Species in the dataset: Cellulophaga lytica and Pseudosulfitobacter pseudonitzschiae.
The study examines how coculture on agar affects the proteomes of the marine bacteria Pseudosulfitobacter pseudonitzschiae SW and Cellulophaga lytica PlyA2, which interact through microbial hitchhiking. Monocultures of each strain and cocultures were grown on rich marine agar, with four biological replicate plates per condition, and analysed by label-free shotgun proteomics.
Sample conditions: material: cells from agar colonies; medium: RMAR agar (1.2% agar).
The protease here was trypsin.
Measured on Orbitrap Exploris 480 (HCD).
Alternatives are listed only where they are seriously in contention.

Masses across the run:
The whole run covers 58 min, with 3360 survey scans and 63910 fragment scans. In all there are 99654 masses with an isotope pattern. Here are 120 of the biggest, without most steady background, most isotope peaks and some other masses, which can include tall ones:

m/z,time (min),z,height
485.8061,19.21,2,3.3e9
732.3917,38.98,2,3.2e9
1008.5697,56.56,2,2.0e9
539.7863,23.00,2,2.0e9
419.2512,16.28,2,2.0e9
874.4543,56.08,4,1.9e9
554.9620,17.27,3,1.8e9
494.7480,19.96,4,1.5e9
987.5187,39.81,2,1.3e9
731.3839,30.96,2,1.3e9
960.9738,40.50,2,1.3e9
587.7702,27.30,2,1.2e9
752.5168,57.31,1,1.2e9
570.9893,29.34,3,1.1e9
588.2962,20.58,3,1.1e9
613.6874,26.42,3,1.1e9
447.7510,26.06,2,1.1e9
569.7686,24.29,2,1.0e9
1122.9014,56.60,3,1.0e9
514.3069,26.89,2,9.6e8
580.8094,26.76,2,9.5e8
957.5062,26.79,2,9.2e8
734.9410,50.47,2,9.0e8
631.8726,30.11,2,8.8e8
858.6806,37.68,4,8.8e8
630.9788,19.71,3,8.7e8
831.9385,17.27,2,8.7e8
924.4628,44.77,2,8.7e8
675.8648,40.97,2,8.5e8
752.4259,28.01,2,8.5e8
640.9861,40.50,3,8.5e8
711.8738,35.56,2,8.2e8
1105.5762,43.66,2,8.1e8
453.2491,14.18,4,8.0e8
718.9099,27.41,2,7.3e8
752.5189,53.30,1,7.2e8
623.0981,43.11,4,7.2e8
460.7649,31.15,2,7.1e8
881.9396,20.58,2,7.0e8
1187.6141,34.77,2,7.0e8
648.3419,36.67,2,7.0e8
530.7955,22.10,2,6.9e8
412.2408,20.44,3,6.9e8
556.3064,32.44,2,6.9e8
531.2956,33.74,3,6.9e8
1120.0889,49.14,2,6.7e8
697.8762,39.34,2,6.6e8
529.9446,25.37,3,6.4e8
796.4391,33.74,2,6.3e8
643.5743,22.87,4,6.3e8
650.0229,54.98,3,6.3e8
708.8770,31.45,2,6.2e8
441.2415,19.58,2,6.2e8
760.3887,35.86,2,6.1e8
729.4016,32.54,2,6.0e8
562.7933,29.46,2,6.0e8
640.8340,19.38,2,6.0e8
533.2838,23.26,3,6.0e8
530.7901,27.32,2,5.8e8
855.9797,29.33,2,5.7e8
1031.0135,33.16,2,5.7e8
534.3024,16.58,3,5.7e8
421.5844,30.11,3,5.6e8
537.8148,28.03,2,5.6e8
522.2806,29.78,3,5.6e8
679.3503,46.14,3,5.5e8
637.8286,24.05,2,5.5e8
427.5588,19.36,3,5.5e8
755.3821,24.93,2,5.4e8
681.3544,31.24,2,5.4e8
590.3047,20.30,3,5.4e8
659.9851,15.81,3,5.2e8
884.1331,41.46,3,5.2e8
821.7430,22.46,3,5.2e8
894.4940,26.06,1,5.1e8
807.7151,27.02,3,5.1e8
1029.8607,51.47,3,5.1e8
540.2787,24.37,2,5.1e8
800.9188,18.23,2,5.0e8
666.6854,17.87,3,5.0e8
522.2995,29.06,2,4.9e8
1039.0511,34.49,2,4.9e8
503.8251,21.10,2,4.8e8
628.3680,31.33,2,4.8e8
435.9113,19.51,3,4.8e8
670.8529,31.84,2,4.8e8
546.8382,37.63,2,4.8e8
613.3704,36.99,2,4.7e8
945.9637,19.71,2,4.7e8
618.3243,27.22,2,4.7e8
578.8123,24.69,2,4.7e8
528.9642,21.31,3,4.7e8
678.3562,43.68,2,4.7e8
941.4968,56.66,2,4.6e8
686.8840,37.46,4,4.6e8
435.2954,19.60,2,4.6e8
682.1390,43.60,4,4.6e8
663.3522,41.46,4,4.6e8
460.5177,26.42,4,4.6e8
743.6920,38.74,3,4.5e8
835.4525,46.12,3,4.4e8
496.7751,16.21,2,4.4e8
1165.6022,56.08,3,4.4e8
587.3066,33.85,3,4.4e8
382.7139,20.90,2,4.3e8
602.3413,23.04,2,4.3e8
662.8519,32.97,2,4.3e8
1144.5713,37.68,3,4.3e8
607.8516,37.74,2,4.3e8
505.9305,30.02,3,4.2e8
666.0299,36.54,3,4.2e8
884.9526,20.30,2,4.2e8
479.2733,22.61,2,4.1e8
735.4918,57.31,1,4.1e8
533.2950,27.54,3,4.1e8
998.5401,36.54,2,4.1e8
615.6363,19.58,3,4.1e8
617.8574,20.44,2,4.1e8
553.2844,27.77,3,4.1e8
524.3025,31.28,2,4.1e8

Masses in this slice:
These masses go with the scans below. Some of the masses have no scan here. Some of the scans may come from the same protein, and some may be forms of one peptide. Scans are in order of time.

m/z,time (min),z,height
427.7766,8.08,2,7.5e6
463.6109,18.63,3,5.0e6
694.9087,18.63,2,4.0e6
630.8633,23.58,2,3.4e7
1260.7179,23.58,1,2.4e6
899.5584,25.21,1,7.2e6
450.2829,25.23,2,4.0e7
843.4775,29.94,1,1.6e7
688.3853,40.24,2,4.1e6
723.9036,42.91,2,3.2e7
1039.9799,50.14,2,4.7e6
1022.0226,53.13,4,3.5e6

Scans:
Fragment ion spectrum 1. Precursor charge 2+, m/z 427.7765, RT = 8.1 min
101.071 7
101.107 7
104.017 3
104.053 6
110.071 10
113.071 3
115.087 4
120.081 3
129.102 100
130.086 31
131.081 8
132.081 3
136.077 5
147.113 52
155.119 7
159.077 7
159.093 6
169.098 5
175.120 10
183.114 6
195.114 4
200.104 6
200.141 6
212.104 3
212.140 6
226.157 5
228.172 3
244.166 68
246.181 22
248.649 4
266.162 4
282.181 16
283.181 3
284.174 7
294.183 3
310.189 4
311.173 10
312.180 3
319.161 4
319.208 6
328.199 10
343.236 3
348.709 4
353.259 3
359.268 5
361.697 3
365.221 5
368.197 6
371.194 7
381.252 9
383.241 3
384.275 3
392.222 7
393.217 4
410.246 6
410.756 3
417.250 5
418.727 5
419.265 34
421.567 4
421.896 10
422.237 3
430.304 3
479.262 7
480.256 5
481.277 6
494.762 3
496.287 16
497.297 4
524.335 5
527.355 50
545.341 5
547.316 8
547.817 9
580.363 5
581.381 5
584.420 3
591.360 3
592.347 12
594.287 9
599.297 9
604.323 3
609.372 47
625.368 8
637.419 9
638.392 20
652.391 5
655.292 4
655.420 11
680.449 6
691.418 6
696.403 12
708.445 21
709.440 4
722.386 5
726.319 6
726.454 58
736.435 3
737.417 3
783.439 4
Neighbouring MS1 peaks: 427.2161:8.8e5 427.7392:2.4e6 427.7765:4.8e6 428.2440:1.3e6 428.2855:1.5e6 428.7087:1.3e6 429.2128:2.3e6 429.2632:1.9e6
Peptide: KAQPAIVK
Confidence in the match: 99%
Explained peaks: 101.071 is imm(Q), 101.107 is a1, 129.102 is y1-H2O, 130.086 is y1-NH3, 147.113 is y1, 169.098 is internal PA, 183.114 is b2-NH3, 200.104 is internal AQ, 200.141 is b2, 228.172 is y2-H2O, 246.181 is y2, 248.649 is b5++, 282.181 is internal PAI, 310.189 is b3-H2O, 311.173 is b3-NH3, 328.199 is b3, 359.268 is y3, 368.197 is internal AQPA, 381.252 is internal PAIV, 419.265 is precursor-NH3++, 430.304 is y4, 479.262 is b5-NH3, 496.287 is b5, 527.355 is y5, 581.381 is a6, 591.360 is b6-H2O, 592.347 is b6-NH3, 609.372 is b6, 638.392 is y6-NH3, 655.420 is y6, 680.449 is a7, 691.418 is b7-NH3, 708.445 is b7, 726.454 is y7

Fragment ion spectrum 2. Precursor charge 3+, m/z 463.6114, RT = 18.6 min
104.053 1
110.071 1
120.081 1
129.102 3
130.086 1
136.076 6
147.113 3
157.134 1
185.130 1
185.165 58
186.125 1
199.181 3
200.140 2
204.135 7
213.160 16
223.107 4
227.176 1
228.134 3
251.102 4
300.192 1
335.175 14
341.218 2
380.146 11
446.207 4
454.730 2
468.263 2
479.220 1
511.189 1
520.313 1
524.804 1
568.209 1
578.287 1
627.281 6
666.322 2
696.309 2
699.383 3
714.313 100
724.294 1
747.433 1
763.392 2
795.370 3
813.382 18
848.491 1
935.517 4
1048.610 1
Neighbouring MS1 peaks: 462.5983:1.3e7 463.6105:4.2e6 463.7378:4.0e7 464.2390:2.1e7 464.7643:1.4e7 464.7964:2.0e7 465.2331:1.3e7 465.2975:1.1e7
Peptide: INLISTNSTVAKK
Confidence in the match: 90%
Explained peaks: 129.102 is y1-H2O, 130.086 is y1-NH3, 147.113 is y1, 200.140 is a2, 228.134 is b2, 341.218 is b3, 468.263 is y9++, 524.804 is y10++, 747.433 is y7, 848.491 is y8, 935.517 is y9, 1048.610 is y10
Apparently also in the isolation window: LVSYEMGK, charge 2, m/z 463.74; its peaks: 204.135 is y2, 213.160 is b2, 300.192 is b3, 335.175 is y3, 627.281 is y5, 714.313 is y6, 813.382 is y7

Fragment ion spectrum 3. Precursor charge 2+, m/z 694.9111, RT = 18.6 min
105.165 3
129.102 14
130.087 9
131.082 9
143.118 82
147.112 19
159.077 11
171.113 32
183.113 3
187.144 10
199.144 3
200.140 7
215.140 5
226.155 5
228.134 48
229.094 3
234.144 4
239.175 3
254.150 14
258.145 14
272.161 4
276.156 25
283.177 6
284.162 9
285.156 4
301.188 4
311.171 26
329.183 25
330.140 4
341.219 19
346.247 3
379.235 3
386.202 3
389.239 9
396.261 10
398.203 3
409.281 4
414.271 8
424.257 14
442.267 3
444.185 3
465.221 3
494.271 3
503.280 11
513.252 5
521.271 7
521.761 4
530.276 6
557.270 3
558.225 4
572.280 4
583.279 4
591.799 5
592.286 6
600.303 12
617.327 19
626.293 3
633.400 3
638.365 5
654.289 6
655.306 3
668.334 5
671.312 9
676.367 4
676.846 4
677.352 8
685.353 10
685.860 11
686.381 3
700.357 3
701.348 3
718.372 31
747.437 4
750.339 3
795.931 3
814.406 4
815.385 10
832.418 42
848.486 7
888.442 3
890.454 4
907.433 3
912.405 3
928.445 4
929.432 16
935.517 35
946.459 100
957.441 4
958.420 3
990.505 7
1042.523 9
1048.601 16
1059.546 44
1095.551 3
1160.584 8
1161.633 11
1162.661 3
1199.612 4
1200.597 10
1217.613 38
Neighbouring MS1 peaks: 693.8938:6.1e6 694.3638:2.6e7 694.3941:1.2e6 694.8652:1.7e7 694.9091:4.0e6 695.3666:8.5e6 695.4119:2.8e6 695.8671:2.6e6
Same neutral mass as scan 2, in a different charge state and at about the same time. Shared peaks include scan 2's b2, b3, y1, y7, y8, y9 and y10.
Peptide: INLISTNSTVAKK
Confidence in the match: 99%
Explained peaks: 129.102 is y1-H2O, 130.087 is y1-NH3, 147.112 is y1, 200.140 is a2, 228.134 is b2, 341.219 is b3, 346.247 is y3, 633.400 is y6, 638.365 is y12++, 747.437 is y7, 848.486 is y8, 935.517 is y9, 1048.601 is y10
Apparently also in the isolation window: GIGTLNNTNNIEK, charge 2, m/z 694.37; its peaks: 171.113 is b2, 276.156 is y2, 329.183 is b4, 389.239 is y3, 442.267 is b5, 503.280 is y4, 617.327 is y5, 718.372 is y6, 832.418 is y7, 946.459 is y8, 1059.546 is y9, 1160.584 is y10, 1217.613 is y11

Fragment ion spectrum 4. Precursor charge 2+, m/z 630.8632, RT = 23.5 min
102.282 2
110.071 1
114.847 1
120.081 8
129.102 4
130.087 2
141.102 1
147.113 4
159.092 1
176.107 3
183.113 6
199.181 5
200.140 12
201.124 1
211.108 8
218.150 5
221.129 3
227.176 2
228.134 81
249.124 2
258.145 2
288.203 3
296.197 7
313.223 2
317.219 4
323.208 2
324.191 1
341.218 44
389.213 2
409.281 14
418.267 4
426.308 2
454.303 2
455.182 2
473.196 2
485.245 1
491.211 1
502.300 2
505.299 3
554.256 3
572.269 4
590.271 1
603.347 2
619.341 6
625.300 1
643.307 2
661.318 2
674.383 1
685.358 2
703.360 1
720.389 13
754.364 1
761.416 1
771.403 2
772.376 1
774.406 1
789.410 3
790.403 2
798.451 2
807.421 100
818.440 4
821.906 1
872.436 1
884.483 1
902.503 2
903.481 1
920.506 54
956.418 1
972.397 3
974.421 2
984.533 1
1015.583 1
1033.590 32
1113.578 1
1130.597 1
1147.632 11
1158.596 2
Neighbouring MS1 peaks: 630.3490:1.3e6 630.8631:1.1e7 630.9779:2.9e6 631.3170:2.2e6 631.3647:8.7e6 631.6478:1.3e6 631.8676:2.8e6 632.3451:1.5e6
Compared with scan 3, the neutral mass is about 128.10 Da lighter. Recurring here: scan 3's b2, b3 and y1. Moved by the same mass: scan 3's y3 to 218.150 (y2 here), y6 to 505.299 (y5 here), y7 to 619.341 (y6 here), y8 to 720.389 (y7 here), y9 to 807.421 (y8 here).
Peptide: INLISTNSTVAK
Confidence in the match: 99%
Explained peaks: 129.102 is y1-H2O, 130.087 is y1-NH3, 147.113 is y1, 199.181 is internal LI-CO, 200.140 is a2, 201.124 is y2-NH3, 211.108 is b2-NH3, 218.150 is y2, 227.176 is internal LI, 228.134 is b2, 313.223 is a3, 317.219 is y3, 323.208 is b3-H2O, 324.191 is b3-NH3, 341.218 is b3, 418.267 is y4, 426.308 is a4, 454.303 is b4, 505.299 is y5, 619.341 is y6, 703.360 is y7-NH3, 720.389 is y7, 789.410 is y8-H2O, 807.421 is y8, 902.503 is y9-H2O, 903.481 is y9-NH3, 920.506 is y9, 1015.583 is y10-H2O, 1033.590 is y10, 1130.597 is y11-NH3, 1147.632 is y11
Apparently also in the isolation window: FTVEGHTDSVGSATLNQK, charge 3, m/z 630.98; its peaks: 249.124 is b2, 389.213 is y3, 502.300 is y4, 603.347 is y5, 674.383 is y6, 761.416 is y7, 818.440 is y8, 974.421 is b9

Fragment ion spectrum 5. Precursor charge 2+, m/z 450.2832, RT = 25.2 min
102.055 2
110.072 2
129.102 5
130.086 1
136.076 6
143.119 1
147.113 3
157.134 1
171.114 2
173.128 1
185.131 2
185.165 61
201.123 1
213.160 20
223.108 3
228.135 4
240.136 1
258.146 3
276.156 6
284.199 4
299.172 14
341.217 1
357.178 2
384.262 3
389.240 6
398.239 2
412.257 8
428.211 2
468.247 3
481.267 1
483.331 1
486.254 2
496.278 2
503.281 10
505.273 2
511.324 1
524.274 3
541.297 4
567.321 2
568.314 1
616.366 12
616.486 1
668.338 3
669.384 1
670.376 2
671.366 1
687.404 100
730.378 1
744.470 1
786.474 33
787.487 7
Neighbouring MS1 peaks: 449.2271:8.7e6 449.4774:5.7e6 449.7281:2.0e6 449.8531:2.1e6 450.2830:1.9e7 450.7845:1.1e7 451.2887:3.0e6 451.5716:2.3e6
Peptide: IVALNLEK
Confidence in the match: 99%
Explained peaks: 102.055 is imm(E), 129.102 is y1-H2O, 130.086 is y1-NH3, 143.119 is internal VA-CO, 147.113 is y1, 171.114 is internal VA, 185.165 is a2, 213.160 is b2, 228.135 is internal LN, 258.146 is y2-H2O, 276.156 is y2, 284.199 is b3, 299.172 is internal ALN, 341.217 is internal LNL, 357.178 is internal NLE, 389.240 is y3, 398.239 is internal VALN, 412.257 is internal ALNL, 483.331 is a5, 486.254 is y4-NH3, 503.281 is y4, 511.324 is b5, 616.366 is y5, 670.376 is y6-NH3, 687.404 is y6, 786.474 is y7

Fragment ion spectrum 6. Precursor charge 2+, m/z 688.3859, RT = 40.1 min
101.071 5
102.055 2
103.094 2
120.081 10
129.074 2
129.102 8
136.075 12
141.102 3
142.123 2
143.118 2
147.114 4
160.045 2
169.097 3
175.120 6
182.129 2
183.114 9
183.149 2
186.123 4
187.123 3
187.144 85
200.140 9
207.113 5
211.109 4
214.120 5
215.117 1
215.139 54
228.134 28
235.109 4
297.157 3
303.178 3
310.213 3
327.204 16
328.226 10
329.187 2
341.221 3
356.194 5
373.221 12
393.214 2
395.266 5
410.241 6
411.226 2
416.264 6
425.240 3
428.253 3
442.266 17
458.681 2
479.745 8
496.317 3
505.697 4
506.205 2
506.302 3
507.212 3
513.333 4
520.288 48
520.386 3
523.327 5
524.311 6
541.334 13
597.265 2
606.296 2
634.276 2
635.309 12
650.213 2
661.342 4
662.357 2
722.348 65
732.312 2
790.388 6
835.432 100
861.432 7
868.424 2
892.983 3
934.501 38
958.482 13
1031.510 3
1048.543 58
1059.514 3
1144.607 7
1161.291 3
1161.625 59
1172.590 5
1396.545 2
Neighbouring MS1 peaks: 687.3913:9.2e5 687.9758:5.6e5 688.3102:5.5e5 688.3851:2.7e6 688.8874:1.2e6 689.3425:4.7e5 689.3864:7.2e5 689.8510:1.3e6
Peptide: TILNVISDFPTR
Confidence in the match: 99%
Explained peaks: 120.081 is imm(F), 175.120 is y1, 186.123 is internal NV-CO, 187.144 is a2, 200.140 is internal LN-CO, 214.120 is internal NV, 215.139 is b2, 228.134 is internal LN, 310.213 is b3-H2O, 327.204 is internal LNV, 328.226 is b3, 341.221 is internal ILN, 356.194 is y3-NH3, 373.221 is y3, 425.240 is b4-NH3, 442.266 is b4, 520.288 is y4, 523.327 is b5-H2O, 524.311 is b5-NH3, 541.334 is b5, 635.309 is y5, 722.348 is y6, 835.432 is y7, 934.501 is y8, 1031.510 is y9-NH3, 1048.543 is y9, 1144.607 is y10-NH3, 1161.625 is y10

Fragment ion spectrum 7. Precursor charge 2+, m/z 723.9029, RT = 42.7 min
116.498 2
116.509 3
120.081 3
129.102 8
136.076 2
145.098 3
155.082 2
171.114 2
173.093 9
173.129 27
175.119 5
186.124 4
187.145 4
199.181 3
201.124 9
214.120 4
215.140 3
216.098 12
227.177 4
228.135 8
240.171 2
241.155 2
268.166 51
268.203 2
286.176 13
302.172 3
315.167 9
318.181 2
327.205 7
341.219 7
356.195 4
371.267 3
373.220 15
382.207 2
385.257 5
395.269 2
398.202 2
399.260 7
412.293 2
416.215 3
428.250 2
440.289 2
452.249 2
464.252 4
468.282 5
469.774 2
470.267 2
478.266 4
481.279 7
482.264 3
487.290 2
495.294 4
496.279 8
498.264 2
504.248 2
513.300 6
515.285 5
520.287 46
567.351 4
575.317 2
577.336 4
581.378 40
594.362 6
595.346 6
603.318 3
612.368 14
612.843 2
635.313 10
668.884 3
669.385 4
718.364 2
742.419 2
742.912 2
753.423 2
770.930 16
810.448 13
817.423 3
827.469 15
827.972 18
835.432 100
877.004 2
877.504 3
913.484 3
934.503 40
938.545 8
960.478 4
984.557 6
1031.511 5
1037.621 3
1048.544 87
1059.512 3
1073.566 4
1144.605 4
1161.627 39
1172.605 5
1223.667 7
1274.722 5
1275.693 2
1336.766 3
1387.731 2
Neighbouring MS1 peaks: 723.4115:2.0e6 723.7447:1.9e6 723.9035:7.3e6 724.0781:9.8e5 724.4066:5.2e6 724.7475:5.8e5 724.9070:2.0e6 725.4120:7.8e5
Against scan 6, this peptide measures about 71.03 Da heavier. The peaks in common include scan 6's y1, y3, y4, y5, y7, y8, y9 and y10. Shifted by that mass: that scan's b2 to 286.176 (b3 here), b3 to 399.260 (b4 here), b4 to 513.300 (b5 here), b5 to 612.368 (b6 here).
Peptide: ATILNVISDFPTR
Confidence in the match: 99%
Explained peaks: 120.081 is imm(F), 145.098 is a2, 155.082 is b2-H2O, 173.093 is b2, 173.129 is internal IS-CO, 175.119 is y1, 186.124 is internal NV-CO, 187.145 is internal TI-CO, 199.181 is internal IL-CO, 201.124 is internal IS, 214.120 is internal NV, 215.140 is internal TI, 227.177 is internal IL, 228.135 is internal LN, 268.166 is b3-H2O, 286.176 is b3, 327.205 is internal LNV, 341.219 is internal ILN, 356.195 is y3-NH3, 371.267 is a4, 373.220 is y3, 399.260 is b4, 440.289 is internal ILNV, 495.294 is b5-H2O, 496.279 is b5-NH3, 513.300 is b5, 520.287 is y4, 594.362 is b6-H2O, 595.346 is b6-NH3, 612.368 is b6, 635.313 is y5, 817.423 is y7-H2O, 835.432 is y7, 934.503 is y8, 1031.511 is y9-NH3, 1048.544 is y9, 1144.605 is y10-NH3, 1161.627 is y10, 1274.722 is y11

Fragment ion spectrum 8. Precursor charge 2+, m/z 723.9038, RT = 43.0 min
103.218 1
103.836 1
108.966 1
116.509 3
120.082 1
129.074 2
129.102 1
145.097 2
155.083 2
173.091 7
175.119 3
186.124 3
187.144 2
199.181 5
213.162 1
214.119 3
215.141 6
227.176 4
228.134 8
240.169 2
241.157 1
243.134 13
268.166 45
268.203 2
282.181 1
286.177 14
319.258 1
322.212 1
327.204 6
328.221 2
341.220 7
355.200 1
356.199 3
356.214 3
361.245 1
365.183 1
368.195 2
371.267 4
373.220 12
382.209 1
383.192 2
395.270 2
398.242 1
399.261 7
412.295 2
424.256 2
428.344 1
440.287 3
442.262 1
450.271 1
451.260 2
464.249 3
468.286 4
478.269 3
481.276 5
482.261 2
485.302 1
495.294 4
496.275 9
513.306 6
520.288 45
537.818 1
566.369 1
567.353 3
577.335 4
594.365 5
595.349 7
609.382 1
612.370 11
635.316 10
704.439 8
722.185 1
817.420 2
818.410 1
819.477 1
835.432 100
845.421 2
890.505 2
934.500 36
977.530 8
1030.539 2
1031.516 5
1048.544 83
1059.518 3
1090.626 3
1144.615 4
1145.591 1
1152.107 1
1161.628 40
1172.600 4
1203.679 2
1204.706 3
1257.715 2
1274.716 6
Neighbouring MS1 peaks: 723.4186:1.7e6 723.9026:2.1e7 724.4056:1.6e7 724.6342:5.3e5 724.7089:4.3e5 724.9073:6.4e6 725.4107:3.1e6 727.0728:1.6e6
Same precursor as scan 7 and at about the same time. The peaks in common include that scan's y3, y4, y5, y7, y8, y9, y10 and y11.
Peptide: ATILNVISDFPTR
Confidence in the match: 99%
Explained peaks: 120.082 is imm(F), 145.097 is a2, 155.083 is b2-H2O, 173.091 is b2, 175.119 is y1, 186.124 is internal NV-CO, 187.144 is internal TI-CO, 199.181 is internal IL-CO, 213.162 is internal VI, 214.119 is internal NV, 215.141 is internal TI, 227.176 is internal IL, 228.134 is internal LN, 268.166 is b3-H2O, 286.177 is b3, 327.204 is internal LNV, 328.221 is internal TIL, 341.220 is internal ILN, 371.267 is a4, 373.220 is y3, 399.261 is b4, 440.287 is internal ILNV, 495.294 is b5-H2O, 496.275 is b5-NH3, 513.306 is b5, 520.288 is y4, 594.365 is b6-H2O, 595.349 is b6-NH3, 612.370 is b6, 635.316 is y5, 817.420 is y7-H2O, 818.410 is y7-NH3, 835.432 is y7, 934.500 is y8, 1030.539 is y9-H2O, 1031.516 is y9-NH3, 1048.544 is y9, 1161.628 is y10, 1274.716 is y11

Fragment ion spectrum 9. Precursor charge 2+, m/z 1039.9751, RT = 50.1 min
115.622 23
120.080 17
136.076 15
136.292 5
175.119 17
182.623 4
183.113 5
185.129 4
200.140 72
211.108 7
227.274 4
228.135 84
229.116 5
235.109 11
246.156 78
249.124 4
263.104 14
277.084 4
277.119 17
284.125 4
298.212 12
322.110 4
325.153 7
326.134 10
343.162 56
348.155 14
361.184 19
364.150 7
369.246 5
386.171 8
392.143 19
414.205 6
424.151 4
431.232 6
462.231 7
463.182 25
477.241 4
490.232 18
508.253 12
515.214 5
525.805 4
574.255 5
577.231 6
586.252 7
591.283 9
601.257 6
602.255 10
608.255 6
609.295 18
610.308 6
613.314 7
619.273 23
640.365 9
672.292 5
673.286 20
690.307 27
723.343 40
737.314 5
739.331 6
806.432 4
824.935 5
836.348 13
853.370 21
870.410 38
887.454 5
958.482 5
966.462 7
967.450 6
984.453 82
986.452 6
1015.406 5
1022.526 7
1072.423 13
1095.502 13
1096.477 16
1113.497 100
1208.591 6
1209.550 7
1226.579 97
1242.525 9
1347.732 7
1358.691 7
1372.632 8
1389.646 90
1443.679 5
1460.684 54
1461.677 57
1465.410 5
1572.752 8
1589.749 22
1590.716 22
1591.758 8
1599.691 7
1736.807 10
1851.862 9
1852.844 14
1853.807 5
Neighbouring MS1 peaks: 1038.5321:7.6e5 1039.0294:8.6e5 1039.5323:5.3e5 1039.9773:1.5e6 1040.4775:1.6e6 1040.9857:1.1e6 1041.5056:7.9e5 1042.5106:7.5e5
Peptide: NLDFEAYLENFNTFDAR
Confidence in the match: 99%
Explained peaks: 120.080 is imm(F), 136.076 is imm(Y), 175.119 is y1, 200.140 is a2, 211.108 is b2-NH3, 228.135 is b2, 235.109 is internal AY, 246.156 is y2, 249.124 is internal TF, 263.104 is internal DF, 277.119 is internal FE, 325.153 is b3-H2O, 326.134 is b3-NH3, 343.162 is b3, 348.155 is internal FEA, 361.184 is y3, 364.150 is internal EAY, 392.143 is internal DFE, 463.182 is internal DFEA, 490.232 is b4, 508.253 is y4, 591.283 is y5-H2O, 601.257 is b5-H2O, 609.295 is y5, 619.273 is b5, 672.292 is b6-H2O, 673.286 is b6-NH3, 690.307 is b6, 723.343 is y6, 836.348 is b7-NH3, 853.370 is b7, 870.410 is y7, 966.462 is b8, 984.453 is y8, 1095.502 is b9, 1096.477 is y9-NH3, 1113.497 is y9, 1209.550 is b10, 1226.579 is y10, 1372.632 is y11-NH3, 1389.646 is y11, 1460.684 is y12, 1461.677 is y12 M+1, 1736.807 is y14

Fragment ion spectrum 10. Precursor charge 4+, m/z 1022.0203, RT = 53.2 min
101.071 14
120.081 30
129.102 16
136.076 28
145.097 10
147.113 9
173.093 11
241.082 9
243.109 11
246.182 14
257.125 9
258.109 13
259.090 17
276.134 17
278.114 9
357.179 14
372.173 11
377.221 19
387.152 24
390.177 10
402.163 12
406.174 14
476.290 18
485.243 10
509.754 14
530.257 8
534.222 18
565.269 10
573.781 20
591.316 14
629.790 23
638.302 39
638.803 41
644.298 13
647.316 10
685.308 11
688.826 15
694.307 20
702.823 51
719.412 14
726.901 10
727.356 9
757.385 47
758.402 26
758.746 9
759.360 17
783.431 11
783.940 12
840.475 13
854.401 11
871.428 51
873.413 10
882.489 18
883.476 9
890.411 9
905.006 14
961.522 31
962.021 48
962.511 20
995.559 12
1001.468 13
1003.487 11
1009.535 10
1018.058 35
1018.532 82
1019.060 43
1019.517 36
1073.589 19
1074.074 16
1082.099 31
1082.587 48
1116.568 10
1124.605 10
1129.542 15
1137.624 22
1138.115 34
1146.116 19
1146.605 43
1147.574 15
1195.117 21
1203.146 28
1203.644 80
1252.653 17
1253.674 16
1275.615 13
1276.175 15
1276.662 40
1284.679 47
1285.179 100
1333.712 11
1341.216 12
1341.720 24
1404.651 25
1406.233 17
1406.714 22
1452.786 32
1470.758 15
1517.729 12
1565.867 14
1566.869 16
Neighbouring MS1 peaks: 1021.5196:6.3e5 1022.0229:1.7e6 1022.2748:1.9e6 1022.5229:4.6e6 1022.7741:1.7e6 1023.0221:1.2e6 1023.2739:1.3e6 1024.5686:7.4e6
Peptide: ATNDKNINFQEEIYNQQLNEIISLQELYKDVMVK
Confidence in the match: 99%
Explained peaks: 101.071 is imm(Q), 120.081 is imm(F), 129.102 is y1-H2O, 136.076 is imm(Y), 145.097 is a2, 147.113 is y1, 173.093 is b2, 241.082 is internal EE-H2O, 243.109 is internal NQ, 246.182 is y2, 257.125 is internal QQ, 258.109 is internal QE, 259.090 is internal EE, 276.134 is internal FQ, 278.114 is internal YN, 357.179 is internal LNE, 377.221 is y3, 387.152 is internal QEE, 390.177 is internal NFQ, 402.163 is b4, 406.174 is internal YNQ, 476.290 is y4, 509.754 is b9++, 530.257 is b5, 534.222 is internal FQEE, 565.269 is b10-NH3++, 573.781 is b10++, 591.316 is y5, 629.790 is b11-NH3++, 638.302 is b11++, 638.803 is b11++ M+1, 644.298 is b6, 694.307 is b12-NH3++, 702.823 is b12++, 719.412 is y6, 726.901 is y12++, 757.385 is b7, 759.360 is b13++, 783.431 is y13++, 783.940 is y13++ M+1, 854.401 is b8-NH3, 871.428 is b8, 882.489 is y7, 961.522 is y16++, 962.021 is y16++ M+1, 995.559 is y8, 1001.468 is b9-NH3, 1009.535 is y17-NH3++, 1018.058 is y17++, 1073.589 is y18-NH3++, 1082.099 is y18++, 1124.605 is y9, 1129.542 is b10-NH3, 1137.624 is y19-NH3++, 1146.116 is y19++, 1203.146 is y20++, 1252.653 is y10, 1275.615 is b11, 1276.175 is y21-NH3++, 1284.679 is y21++, 1285.179 is y21++ M+1, 1341.216 is y22++, 1341.720 is y22++ M+1, 1404.651 is b12, 1452.786 is y12, 1517.729 is b13, 1565.867 is y13, 1566.869 is y13 M+1

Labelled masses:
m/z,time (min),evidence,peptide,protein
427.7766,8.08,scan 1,KAQPAIVK,Uncharacterized protein (F0RHD5)
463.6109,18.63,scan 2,INLISTNSTVAKK,Uncharacterized protein (F0RHD5)
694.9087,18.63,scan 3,INLISTNSTVAKK,Uncharacterized protein (F0RHD5)
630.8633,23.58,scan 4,INLISTNSTVAK,Uncharacterized protein (F0RHD5)
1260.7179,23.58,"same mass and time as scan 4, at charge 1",INLISTNSTVAK,Uncharacterized protein (F0RHD5)
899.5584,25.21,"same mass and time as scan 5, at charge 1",IVALNLEK,Uncharacterized protein (F0RHD5)
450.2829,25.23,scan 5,IVALNLEK,Uncharacterized protein (F0RHD5)
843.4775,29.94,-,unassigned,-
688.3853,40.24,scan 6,TILNVISDFPTR,Uncharacterized protein (F0RHD5)
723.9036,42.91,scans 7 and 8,ATILNVISDFPTR,Uncharacterized protein (F0RHD5)
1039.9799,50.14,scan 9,NLDFEAYLENFNTFDAR,Uncharacterized protein (F0RHD5)
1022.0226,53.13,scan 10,ATNDKNINFQEEIYNQQLNEIISLQELYKDVMVK,Uncharacterized protein (F0RHD5)

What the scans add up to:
- Scans 1, 2, 3, 4, 5, 6, 7, 8, 9 and 10: 8 peptides of Uncharacterized protein (Celly_1349, F0RHD5). These scans cover residues 162-178, 182-201, 214-247, 284-291 and 295-307 of its 349 residues.